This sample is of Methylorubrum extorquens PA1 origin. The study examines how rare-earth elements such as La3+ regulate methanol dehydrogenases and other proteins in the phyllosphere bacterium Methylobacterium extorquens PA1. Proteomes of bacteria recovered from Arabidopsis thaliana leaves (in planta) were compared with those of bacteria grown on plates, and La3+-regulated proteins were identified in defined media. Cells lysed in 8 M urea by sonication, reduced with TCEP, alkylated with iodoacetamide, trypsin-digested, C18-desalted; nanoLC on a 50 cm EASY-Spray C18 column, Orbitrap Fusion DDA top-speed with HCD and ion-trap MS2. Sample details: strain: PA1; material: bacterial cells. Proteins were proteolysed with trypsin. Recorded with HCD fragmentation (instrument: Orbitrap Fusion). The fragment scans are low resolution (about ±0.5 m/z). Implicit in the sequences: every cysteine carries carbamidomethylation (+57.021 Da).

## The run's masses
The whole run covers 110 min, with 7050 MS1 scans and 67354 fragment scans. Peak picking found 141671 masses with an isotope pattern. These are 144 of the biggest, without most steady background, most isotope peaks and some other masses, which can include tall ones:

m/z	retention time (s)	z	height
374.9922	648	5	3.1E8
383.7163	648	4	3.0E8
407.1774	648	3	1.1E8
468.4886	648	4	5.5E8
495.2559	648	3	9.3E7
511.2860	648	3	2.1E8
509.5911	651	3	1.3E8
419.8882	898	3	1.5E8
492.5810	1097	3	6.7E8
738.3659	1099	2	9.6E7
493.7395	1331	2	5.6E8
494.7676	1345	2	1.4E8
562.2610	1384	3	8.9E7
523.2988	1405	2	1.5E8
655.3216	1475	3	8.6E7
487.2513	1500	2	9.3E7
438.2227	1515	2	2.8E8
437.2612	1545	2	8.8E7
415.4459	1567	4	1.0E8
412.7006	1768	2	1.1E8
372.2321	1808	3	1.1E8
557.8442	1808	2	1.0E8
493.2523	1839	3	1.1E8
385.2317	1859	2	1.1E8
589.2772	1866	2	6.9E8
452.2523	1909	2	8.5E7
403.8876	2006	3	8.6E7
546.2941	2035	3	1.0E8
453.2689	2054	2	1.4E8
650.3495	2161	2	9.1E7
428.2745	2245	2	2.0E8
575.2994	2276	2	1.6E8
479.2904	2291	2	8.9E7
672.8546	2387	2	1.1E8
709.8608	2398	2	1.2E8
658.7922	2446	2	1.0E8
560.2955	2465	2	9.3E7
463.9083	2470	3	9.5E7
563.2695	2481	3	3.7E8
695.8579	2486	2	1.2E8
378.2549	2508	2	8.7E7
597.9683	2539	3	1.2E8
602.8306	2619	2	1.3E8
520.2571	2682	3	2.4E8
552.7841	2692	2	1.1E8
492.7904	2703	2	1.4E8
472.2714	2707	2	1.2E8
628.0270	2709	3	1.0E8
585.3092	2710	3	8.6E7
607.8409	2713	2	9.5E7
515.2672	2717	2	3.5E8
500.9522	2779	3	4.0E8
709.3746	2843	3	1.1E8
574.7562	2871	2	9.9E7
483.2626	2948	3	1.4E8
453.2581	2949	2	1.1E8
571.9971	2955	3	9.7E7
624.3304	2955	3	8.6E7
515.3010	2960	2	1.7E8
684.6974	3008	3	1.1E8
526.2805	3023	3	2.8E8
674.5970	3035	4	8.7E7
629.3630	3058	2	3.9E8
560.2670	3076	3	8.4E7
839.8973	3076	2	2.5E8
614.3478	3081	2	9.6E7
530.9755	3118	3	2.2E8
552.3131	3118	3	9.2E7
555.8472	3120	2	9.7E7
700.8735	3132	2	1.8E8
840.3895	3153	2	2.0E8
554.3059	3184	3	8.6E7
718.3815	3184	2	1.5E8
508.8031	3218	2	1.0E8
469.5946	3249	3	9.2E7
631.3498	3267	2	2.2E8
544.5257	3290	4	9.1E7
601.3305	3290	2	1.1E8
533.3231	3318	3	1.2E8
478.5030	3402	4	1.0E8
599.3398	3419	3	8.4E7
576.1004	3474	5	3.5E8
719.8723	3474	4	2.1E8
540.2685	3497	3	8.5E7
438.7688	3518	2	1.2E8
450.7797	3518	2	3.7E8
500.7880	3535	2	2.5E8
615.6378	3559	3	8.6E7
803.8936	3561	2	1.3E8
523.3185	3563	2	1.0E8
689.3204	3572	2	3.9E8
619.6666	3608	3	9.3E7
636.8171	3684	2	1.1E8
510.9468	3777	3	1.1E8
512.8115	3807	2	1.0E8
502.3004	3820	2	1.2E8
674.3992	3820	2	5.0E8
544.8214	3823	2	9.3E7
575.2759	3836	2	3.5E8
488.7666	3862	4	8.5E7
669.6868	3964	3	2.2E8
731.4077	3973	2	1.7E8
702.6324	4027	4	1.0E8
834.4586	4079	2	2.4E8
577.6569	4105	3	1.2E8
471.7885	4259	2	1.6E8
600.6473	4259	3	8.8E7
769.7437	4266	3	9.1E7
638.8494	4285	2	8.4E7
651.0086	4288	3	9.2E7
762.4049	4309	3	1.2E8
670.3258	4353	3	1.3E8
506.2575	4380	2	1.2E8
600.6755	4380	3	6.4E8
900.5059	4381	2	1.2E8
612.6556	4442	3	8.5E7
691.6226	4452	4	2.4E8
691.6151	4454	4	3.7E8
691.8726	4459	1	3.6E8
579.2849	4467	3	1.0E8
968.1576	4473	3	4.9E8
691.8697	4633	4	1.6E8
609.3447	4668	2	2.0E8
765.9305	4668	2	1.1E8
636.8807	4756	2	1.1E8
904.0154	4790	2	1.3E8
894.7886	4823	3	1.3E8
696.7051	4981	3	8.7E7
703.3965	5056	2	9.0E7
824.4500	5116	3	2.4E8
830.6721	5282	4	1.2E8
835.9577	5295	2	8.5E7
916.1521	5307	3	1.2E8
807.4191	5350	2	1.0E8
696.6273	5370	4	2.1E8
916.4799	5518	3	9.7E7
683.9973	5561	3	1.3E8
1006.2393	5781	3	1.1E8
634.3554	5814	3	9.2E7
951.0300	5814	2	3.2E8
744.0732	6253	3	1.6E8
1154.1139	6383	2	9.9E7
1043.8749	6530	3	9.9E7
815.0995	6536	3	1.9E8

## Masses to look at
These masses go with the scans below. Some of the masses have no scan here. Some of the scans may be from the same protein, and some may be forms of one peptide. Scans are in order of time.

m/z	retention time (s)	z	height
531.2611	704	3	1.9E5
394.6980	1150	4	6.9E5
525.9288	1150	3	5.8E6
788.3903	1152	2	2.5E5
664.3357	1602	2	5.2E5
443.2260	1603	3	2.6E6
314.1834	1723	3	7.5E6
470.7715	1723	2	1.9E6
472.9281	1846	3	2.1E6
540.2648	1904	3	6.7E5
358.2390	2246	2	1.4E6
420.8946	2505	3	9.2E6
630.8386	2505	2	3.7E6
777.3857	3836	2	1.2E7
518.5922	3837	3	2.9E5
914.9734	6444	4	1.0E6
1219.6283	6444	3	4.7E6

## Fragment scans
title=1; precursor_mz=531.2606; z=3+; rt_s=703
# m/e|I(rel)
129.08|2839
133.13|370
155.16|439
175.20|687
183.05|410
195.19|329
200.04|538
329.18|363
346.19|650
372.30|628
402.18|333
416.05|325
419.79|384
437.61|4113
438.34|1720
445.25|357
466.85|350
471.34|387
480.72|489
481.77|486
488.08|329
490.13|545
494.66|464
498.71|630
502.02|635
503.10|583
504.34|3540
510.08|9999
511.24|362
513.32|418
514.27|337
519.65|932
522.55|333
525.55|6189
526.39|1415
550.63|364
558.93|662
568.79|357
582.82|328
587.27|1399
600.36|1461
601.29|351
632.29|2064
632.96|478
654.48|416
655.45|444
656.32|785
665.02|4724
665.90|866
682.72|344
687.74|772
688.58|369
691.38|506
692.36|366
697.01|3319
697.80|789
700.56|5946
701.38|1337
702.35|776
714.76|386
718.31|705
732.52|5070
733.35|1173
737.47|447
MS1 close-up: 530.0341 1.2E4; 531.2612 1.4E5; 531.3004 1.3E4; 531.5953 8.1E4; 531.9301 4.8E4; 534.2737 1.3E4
Assigned peaks: 175.20 y1 +R | 346.19 y3 +GN | 490.13 y5 +SG | 587.27 y6 +P | 437.61 y8^2+ +MR | 632.29 y11^2+ +M(+15.99)IE | 697.01 y12^2+ +E | 732.52 y13^2+ +A | 200.04 b2 +KA | 718.31 b6 | 700.56 b13-H2O^2+ | 525.55 precursor-H2O^3+
Proposed peptide: KAEM(+15.99)IEMRPSGGNR
Confidence: fairly confident
Not ruled out: n/a
From: Large ribosomal subunit assembly factor BipA (typA, A0A1S1P7R4, Methylorubrum extorquens)

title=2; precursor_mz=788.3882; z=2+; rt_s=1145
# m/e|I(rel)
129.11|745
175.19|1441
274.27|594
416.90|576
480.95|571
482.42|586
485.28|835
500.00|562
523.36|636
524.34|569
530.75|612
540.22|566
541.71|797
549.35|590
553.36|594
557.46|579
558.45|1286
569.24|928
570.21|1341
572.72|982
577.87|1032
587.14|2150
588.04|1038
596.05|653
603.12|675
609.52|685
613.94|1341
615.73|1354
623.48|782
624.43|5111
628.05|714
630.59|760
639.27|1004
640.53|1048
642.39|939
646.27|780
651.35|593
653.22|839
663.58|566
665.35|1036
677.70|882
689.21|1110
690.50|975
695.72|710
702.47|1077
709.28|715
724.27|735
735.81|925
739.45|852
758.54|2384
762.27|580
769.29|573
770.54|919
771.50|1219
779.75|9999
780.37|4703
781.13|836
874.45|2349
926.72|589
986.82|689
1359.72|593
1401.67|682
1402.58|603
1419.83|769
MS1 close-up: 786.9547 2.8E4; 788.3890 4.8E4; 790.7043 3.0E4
Compared with scan 1, the neutral mass is about 16.00 Da lighter. Recurring here: scan 1's y1 and y6. Moved by the same mass, divided by the ion's charge: scan 1's b6 to 702.47, y11^2+ to 624.43, y12^2+ to 689.21.
Assigned peaks: 175.19 y1 +R | 587.14 y6 | 874.45 y8 +MR | 624.43 y11^2+ +MIE | 689.21 y12^2+ +E | 702.47 b6 | 1401.67 b13 | 569.24 y6-H2O | 570.21 y6-NH3 | 1359.72 y12-NH3 | 779.75 precursor-H2O^2+ | 780.37 precursor-NH3^2+ | 588.04 y6 isotope | 1402.58 b13 isotope
Proposed peptide: KAEMIEMRPSGGNR
Confidence: confident
Not ruled out: n/a
From: Large ribosomal subunit assembly factor BipA (typA, A0A1S1P7R4, Methylorubrum extorquens)

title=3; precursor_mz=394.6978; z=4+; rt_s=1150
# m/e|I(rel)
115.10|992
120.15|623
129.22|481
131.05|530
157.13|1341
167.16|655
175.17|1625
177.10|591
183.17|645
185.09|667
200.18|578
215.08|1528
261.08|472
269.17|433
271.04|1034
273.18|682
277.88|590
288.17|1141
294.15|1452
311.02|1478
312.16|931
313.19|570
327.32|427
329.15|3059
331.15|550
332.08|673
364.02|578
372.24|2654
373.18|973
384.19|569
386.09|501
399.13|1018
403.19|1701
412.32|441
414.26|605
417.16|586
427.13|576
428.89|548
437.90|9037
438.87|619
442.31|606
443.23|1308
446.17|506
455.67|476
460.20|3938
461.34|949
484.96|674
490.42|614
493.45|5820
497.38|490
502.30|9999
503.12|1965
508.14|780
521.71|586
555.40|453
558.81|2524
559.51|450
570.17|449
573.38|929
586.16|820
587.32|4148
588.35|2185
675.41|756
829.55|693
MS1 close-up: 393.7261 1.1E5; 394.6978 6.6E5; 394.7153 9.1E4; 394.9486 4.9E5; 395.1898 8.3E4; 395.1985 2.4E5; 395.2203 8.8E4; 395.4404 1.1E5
Against scan 1, this peptide measures about 16.00 Da lighter. Shared peaks include that scan's b2, y1, y6 and y8^2+.
Assigned peaks: 175.17 y1 +R | 403.19 y4 +GGN | 587.32 y6 +PS | 294.15 y6^2+ | 372.24 y7^2+ +R | 437.90 y8^2+ +M | 502.30 y9^2+ +E | 558.81 y10^2+ +I | 200.18 b2 +KA | 329.15 b3 +E | 460.20 b4 +M | 573.38 b5 +I | 417.16 b7^2+ +EM | 157.13 y1-H2O | 493.45 y9-H2O^2+ | 442.31 b4-H2O | 443.23 b4-NH3 | 555.40 b5-H2O | 461.34 b4 isotope
Proposed peptide: KAEMIEMRPSGGNR
Confidence: confident
Not ruled out: n/a
From: Large ribosomal subunit assembly factor BipA (typA, A0A1S1P7R4, Methylorubrum extorquens)

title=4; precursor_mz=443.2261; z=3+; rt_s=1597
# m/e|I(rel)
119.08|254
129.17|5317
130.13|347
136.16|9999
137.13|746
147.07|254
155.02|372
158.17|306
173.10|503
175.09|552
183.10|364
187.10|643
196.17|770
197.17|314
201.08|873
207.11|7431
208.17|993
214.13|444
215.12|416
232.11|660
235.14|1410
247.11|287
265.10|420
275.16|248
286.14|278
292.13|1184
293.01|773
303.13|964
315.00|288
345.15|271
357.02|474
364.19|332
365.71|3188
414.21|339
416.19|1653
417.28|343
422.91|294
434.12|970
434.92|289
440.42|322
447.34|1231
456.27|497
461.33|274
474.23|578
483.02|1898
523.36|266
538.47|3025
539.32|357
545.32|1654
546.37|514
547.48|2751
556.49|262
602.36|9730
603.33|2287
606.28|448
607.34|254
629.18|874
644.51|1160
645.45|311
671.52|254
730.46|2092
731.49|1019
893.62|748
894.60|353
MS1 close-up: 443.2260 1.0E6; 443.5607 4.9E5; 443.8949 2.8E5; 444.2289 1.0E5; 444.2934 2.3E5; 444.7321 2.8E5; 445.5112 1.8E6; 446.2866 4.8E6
Assigned peaks: 175.09 y1 +R | 232.11 y2 +G | 303.13 y3 +A | 416.19 y4 +I | 545.32 y5 +E | 602.36 y6 +G | 730.46 y7 +K | 365.71 y7^2+ | 893.62 y8 +Y | 447.34 y8^2+ | 483.02 y9^2+ +A | 547.48 y10^2+ +E | 629.18 y11^2+ +Y | 235.14 b2 +AY | 364.19 b3 +E | 158.17 y1-NH3 | 214.13 y2-H2O | 286.14 y3-NH3 | 538.47 y10-H2O^2+ | 207.11 a2 | 136.16 immonium Y | 546.37 y5 isotope | 603.33 y6 isotope | 731.49 y7 isotope | 894.60 y8 isotope
Proposed peptide: AYEAYKGEIAGR
Confidence: confident
Not ruled out: n/a
From: Large ribosomal subunit assembly factor BipA (typA, A0A1S1P7R4, Methylorubrum extorquens)

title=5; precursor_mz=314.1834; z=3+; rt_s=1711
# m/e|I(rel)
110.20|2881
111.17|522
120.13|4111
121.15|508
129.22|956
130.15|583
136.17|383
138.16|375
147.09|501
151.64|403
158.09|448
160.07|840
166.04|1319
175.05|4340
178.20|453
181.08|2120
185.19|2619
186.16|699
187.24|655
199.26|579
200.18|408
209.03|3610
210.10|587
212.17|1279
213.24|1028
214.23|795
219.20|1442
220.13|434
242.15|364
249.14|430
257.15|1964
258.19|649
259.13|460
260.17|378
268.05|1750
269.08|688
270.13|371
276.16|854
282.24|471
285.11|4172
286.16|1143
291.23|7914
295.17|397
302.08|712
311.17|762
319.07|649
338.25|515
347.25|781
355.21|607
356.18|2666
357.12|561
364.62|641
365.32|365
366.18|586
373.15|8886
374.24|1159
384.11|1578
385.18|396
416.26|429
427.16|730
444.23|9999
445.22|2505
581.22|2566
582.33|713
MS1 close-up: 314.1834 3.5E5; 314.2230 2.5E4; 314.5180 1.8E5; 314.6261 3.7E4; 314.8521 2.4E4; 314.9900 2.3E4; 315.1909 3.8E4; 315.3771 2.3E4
Assigned peaks: 175.05 y1 +R | 276.16 y2 +T | 373.15 y3 +P | 444.23 y4 +A | 581.22 y5 +H | 291.23 y5^2+ | 364.62 y6^2+ +F | 249.14 b4^2+ | 285.11 b5^2+ +A | 384.11 b7^2+ +PT | 158.09 y1-NH3 | 355.21 y3-H2O | 185.19 a2 | 120.13 immonium F | 374.24 y3 isotope | 445.22 y4 isotope | 582.33 y5 isotope
Proposed peptide: LVFHAPTR
Confidence: confident
Not ruled out: n/a
From: Large ribosomal subunit assembly factor BipA (typA, A0A1S1P7R4, Methylorubrum extorquens)

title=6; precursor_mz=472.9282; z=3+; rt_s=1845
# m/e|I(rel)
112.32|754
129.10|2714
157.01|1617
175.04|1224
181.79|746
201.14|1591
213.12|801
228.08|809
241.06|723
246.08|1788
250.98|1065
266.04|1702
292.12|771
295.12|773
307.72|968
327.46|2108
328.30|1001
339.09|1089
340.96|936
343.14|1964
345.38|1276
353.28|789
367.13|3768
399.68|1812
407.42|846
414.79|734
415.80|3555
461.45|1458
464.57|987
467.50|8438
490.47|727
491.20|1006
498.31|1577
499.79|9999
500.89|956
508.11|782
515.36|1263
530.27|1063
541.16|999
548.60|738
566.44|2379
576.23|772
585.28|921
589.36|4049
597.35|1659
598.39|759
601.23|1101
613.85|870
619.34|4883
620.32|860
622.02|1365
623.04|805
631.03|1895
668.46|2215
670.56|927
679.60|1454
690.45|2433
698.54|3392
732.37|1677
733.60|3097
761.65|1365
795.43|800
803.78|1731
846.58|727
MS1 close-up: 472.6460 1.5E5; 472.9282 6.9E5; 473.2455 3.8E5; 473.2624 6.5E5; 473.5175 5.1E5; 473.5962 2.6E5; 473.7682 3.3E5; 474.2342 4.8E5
Assigned peaks: 175.04 y1 +R | 515.36 y4 +SRP | 307.72 y5^2+ +V | 399.68 y7^2+ +IA | 464.57 y8^2+ +E | 566.44 y10^2+ +GF | 631.03 y11^2+ +E | 490.47 b4 | 619.34 b5 +E | 732.37 b6 +I | 367.13 b6^2+ | 498.31 y4-NH3 | 597.35 y5-NH3 | 601.23 b5-H2O | 129.10 a1 | 343.14 b3 or y6^2+ | 622.02 b11^2+ or y11-H2O^2+ | 598.39 y5-NH3 isotope | 620.32 b5 isotope
Proposed peptide: REGFEIAVSRPR
Confidence: confident
Not ruled out: n/a
From: Large ribosomal subunit assembly factor BipA (typA, A0A1S1P7R4, Methylorubrum extorquens)

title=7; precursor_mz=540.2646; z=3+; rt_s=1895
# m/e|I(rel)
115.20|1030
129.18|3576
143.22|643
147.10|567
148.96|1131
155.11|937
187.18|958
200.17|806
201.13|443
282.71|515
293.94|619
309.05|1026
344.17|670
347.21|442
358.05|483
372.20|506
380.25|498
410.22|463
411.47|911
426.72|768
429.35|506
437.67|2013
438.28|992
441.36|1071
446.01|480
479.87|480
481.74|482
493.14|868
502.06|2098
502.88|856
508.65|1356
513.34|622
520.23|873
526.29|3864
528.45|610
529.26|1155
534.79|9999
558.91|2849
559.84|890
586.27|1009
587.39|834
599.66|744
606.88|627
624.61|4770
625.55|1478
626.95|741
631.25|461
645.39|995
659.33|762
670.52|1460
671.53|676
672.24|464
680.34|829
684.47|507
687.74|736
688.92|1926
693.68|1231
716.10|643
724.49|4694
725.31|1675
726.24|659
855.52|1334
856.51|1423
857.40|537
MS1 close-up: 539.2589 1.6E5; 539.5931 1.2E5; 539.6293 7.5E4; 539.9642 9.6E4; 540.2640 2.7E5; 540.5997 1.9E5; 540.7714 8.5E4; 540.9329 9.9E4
Compared with scan 3, this peptide measures about 43.01 Da heavier. Recurring here: that scan's y8^2+, y9^2+ and y10^2+.
Assigned peaks: 437.67 y8^2+ | 502.06 y9^2+ +E | 558.91 y10^2+ +I | 624.61 y11^2+ +M | 688.92 y12^2+ +E | 724.49 y13^2+ +A | 309.05 b5^2+ | 344.17 a3
Proposed peptide: K(+43.01)AEMIEMRPSGGNR
Confidence: leaning
Not ruled out: (+43.01)-KAEMIEMRPSGGNR, doubtful
Positional isomers that this scan does not fully resolve.
From: Large ribosomal subunit assembly factor BipA (typA, A0A1S1P7R4, Methylorubrum extorquens)

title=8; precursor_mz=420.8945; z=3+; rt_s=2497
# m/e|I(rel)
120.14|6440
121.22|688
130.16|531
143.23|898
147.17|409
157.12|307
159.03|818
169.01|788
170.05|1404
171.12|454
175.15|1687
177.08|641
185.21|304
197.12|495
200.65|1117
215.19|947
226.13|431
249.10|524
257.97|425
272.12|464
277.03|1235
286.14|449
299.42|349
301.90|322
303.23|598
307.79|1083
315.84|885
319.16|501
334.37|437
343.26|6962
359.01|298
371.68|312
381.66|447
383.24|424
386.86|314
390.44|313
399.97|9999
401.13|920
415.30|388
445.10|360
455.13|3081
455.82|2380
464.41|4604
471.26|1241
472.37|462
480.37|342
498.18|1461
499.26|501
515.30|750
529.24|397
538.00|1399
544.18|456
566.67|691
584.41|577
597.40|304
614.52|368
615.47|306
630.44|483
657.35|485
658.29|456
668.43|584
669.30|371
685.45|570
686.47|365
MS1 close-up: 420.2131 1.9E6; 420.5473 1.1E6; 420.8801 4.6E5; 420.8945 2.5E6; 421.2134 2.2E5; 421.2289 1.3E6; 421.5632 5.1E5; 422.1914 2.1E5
Compared with scan 6, the neutral mass is about 156.10 Da lighter. Shared peaks include that scan's y1, y4, y5^2+, y7^2+ and y8^2+.
Assigned peaks: 175.15 y1 +R | 272.12 y2 +P | 515.30 y4 +SR | 614.52 y5 +V | 307.79 y5^2+ | 685.45 y6 +A | 343.26 y6^2+ | 399.97 y7^2+ +I | 464.41 y8^2+ +E | 538.00 y9^2+ +F | 498.18 y4-NH3 | 159.03 a2 | 120.14 immonium F | 499.26 y4-NH3 isotope
Proposed peptide: EGFEIAVSRPR
Confidence: confident
Not ruled out: n/a
From: Large ribosomal subunit assembly factor BipA (typA, A0A1S1P7R4, Methylorubrum extorquens)

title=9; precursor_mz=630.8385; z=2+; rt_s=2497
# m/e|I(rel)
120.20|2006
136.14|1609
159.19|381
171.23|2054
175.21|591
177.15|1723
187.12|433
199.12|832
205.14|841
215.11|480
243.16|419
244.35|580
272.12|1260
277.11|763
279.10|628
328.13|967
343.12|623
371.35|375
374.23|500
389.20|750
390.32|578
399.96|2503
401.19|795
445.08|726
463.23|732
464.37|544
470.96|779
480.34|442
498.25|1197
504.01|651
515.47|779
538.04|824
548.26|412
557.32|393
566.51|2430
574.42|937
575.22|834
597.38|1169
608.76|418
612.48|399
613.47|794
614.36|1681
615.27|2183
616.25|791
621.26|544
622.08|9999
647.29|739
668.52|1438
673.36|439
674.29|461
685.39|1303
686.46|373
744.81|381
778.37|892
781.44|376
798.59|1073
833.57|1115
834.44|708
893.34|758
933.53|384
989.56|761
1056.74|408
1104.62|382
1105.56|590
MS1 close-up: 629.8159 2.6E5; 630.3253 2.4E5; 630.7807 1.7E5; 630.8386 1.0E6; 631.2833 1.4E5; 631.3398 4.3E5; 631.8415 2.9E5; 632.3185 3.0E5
Same neutral mass as scan 8, at another charge and at about the same time. Recurring here: that scan's y1, y2, y5, y6, y7^2+ and y9^2+.
Assigned peaks: 175.21 y1 +R | 272.12 y2 +P | 614.36 y5 +VSR | 685.39 y6 +A | 798.59 y7 +I | 399.96 y7^2+ | 538.04 y9^2+ +FE | 566.51 y10^2+ +G | 187.12 b2 +EG | 463.23 b4 +FE | 647.29 b6 +IA | 989.56 b9 +VSR | 498.25 y4-NH3 | 597.38 y5-NH3 | 781.44 y7-NH3 | 445.08 b4-H2O | 159.19 a2 | 548.26 a5 | 622.08 precursor-H2O^2+ | 120.20 immonium F | 686.46 y6 isotope
Proposed peptide: EGFEIAVSRPR
Confidence: confident
Not ruled out: n/a
From: Large ribosomal subunit assembly factor BipA (typA, A0A1S1P7R4, Methylorubrum extorquens)

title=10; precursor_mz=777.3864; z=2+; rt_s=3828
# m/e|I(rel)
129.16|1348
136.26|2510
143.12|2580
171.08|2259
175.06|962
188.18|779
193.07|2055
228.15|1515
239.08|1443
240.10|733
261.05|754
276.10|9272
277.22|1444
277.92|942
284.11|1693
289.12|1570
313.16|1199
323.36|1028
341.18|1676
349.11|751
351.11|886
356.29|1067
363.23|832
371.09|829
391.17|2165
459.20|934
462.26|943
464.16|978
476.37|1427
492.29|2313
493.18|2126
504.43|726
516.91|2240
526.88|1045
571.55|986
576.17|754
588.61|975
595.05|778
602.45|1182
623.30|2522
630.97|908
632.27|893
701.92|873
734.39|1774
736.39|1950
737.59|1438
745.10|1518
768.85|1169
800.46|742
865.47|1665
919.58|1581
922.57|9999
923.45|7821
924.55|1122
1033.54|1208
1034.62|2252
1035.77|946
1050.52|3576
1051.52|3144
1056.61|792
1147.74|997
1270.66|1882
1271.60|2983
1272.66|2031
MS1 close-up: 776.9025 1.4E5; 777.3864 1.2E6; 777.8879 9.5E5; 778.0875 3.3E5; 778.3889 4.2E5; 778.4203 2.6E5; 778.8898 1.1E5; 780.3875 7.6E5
Assigned peaks: 175.06 y1 +R | 276.10 y2 +T | 391.17 y3 +D | 492.29 y4 +T | 623.30 y5 +M | 736.39 y6 +L | 865.47 y7 +E | 922.57 y8 +G | 1050.52 y9 +Q | 1270.66 y11 +GY | 171.08 b2 +GL | 284.11 b3 +I | 341.18 b4 +G | 504.43 b5 +Y | 632.27 b6 +Q | 1033.54 y9-NH3 | 323.36 b4-H2O | 800.46 b8-H2O | 143.12 a2 | 313.16 a4 | 476.37 a5 | 136.26 immonium Y
Proposed peptide: GLIGYQGELMTDTR
Confidence: confident
Not ruled out: n/a
From: Large ribosomal subunit assembly factor BipA (typA, A0A1S1P7R4, Methylorubrum extorquens)

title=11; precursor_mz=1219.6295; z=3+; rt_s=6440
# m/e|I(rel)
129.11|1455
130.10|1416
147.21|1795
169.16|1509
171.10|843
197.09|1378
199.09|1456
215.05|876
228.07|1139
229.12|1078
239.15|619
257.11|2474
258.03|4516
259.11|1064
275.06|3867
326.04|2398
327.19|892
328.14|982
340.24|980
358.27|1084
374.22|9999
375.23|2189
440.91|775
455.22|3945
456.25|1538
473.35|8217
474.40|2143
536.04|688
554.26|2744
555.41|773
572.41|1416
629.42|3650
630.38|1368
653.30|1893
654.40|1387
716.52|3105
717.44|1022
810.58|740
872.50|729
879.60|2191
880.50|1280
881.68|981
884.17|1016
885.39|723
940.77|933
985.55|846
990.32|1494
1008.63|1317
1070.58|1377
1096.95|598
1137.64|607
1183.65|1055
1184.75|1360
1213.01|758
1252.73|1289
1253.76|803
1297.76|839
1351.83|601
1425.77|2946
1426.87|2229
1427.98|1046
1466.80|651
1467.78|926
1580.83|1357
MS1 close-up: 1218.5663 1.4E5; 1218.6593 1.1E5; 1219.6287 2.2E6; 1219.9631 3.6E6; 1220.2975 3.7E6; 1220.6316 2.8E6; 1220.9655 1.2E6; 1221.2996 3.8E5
Assigned peaks: 147.21 y1 +K | 275.06 y2 +Q | 374.22 y3 +V | 473.35 y4 +V | 572.41 y5 +V | 629.42 y6 +G | 716.52 y7 +S | 879.60 y8 +Y | 1008.63 y9 +E | 1137.64 y10 +E | 1252.73 y11 +D | 1351.83 y12 +V | 1466.80 y13 +D | 199.09 b2 +VV | 1070.58 b10 | 536.04 b10^2+ | 1183.65 b11 +I | 1425.77 b13 +LE | 940.77 b17^2+ | 990.32 b18^2+ +V | 129.11 y1-H2O | 257.11 y2-H2O | 455.22 y4-H2O | 171.10 a2 | 375.23 y3 isotope | 456.25 y4-H2O isotope | 474.40 y4 isotope | 630.38 y6 isotope | 717.44 y7 isotope | 880.50 y8 isotope | 1253.76 y11 isotope | 1426.87 b13 isotope
Proposed peptide: VVLEKDEAGEILEPVEEVVIDVDEEYSGVVVQK
Confidence: confident
Not ruled out: n/a
From: Large ribosomal subunit assembly factor BipA (typA, A0A1S1P7R4, Methylorubrum extorquens)

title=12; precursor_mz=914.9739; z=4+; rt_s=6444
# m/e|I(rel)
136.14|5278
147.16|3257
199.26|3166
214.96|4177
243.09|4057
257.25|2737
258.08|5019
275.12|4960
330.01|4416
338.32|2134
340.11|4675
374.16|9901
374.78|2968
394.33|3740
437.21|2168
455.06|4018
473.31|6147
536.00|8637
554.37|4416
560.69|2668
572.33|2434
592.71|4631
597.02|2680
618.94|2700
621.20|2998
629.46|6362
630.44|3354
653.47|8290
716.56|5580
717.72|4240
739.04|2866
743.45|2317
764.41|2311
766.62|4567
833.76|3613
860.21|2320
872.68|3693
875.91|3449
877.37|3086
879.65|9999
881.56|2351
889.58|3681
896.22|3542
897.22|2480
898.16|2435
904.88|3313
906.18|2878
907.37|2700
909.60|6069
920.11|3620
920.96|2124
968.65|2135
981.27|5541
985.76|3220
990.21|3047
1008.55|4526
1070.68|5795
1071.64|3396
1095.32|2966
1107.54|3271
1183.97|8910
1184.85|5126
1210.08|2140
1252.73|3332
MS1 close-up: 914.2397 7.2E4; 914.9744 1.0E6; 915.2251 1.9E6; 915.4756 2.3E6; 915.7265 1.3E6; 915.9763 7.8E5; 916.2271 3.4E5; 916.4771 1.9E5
The same neutral mass as scan 11, at another charge and at about the same time. The peaks in common include scan 11's y3, y4, y5, y6, y7, y8, y9 and y11.
Assigned peaks: 147.16 y1 +K | 275.12 y2 +Q | 374.16 y3 +V | 473.31 y4 +V | 572.33 y5 +V | 629.46 y6 +G | 716.56 y7 +S | 879.65 y8 +Y | 1008.55 y9 +E | 1252.73 y11 +DE | 889.58 y16^2+ | 199.26 b2 +VV | 1070.68 b10 | 536.00 b10^2+ | 592.71 b11^2+ +I | 875.91 b16^2+ | 990.21 b18^2+ +EV | 257.25 y2-H2O | 554.37 y5-H2O | 136.14 immonium Y | 630.44 y6 isotope | 1071.64 b10 isotope
Proposed peptide: VVLEKDEAGEILEPVEEVVIDVDEEYSGVVVQK
Confidence: confident
Not ruled out: n/a
From: Large ribosomal subunit assembly factor BipA (typA, A0A1S1P7R4, Methylorubrum extorquens)

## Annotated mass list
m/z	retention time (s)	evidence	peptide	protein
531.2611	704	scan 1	KAEM(+15.99)IEMRPSGGNR	typA
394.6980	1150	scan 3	KAEMIEMRPSGGNR	typA
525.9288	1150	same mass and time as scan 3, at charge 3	KAEMIEMRPSGGNR	typA
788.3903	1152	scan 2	KAEMIEMRPSGGNR	typA
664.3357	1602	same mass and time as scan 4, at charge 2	AYEAYKGEIAGR	typA
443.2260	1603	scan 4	AYEAYKGEIAGR	typA
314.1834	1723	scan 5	LVFHAPTR	typA
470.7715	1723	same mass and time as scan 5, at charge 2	LVFHAPTR	typA
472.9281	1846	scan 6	REGFEIAVSRPR	typA
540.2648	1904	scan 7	K(+43.01)AEMIEMRPSGGNR (site uncertain)	typA
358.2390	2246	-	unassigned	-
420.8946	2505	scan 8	EGFEIAVSRPR	typA
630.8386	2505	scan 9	EGFEIAVSRPR	typA
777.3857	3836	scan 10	GLIGYQGELMTDTR	typA
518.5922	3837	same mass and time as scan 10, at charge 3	GLIGYQGELMTDTR	typA
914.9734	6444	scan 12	VVLEKDEAGEILEPVEEVVIDVDEEYSGVVVQK	typA
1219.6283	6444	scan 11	VVLEKDEAGEILEPVEEVVIDVDEEYSGVVVQK	typA

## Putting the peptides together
- Scans 1, 2, 3, 4, 5, 6, 7, 8, 9, 10, 11 and 12: 7 peptides of Large ribosomal subunit assembly factor BipA (typA, A0A1S1P7R4, Methylorubrum extorquens). These scans cover residues 374-418, 423-436, 439-460 and 471-482 of its 608 residues.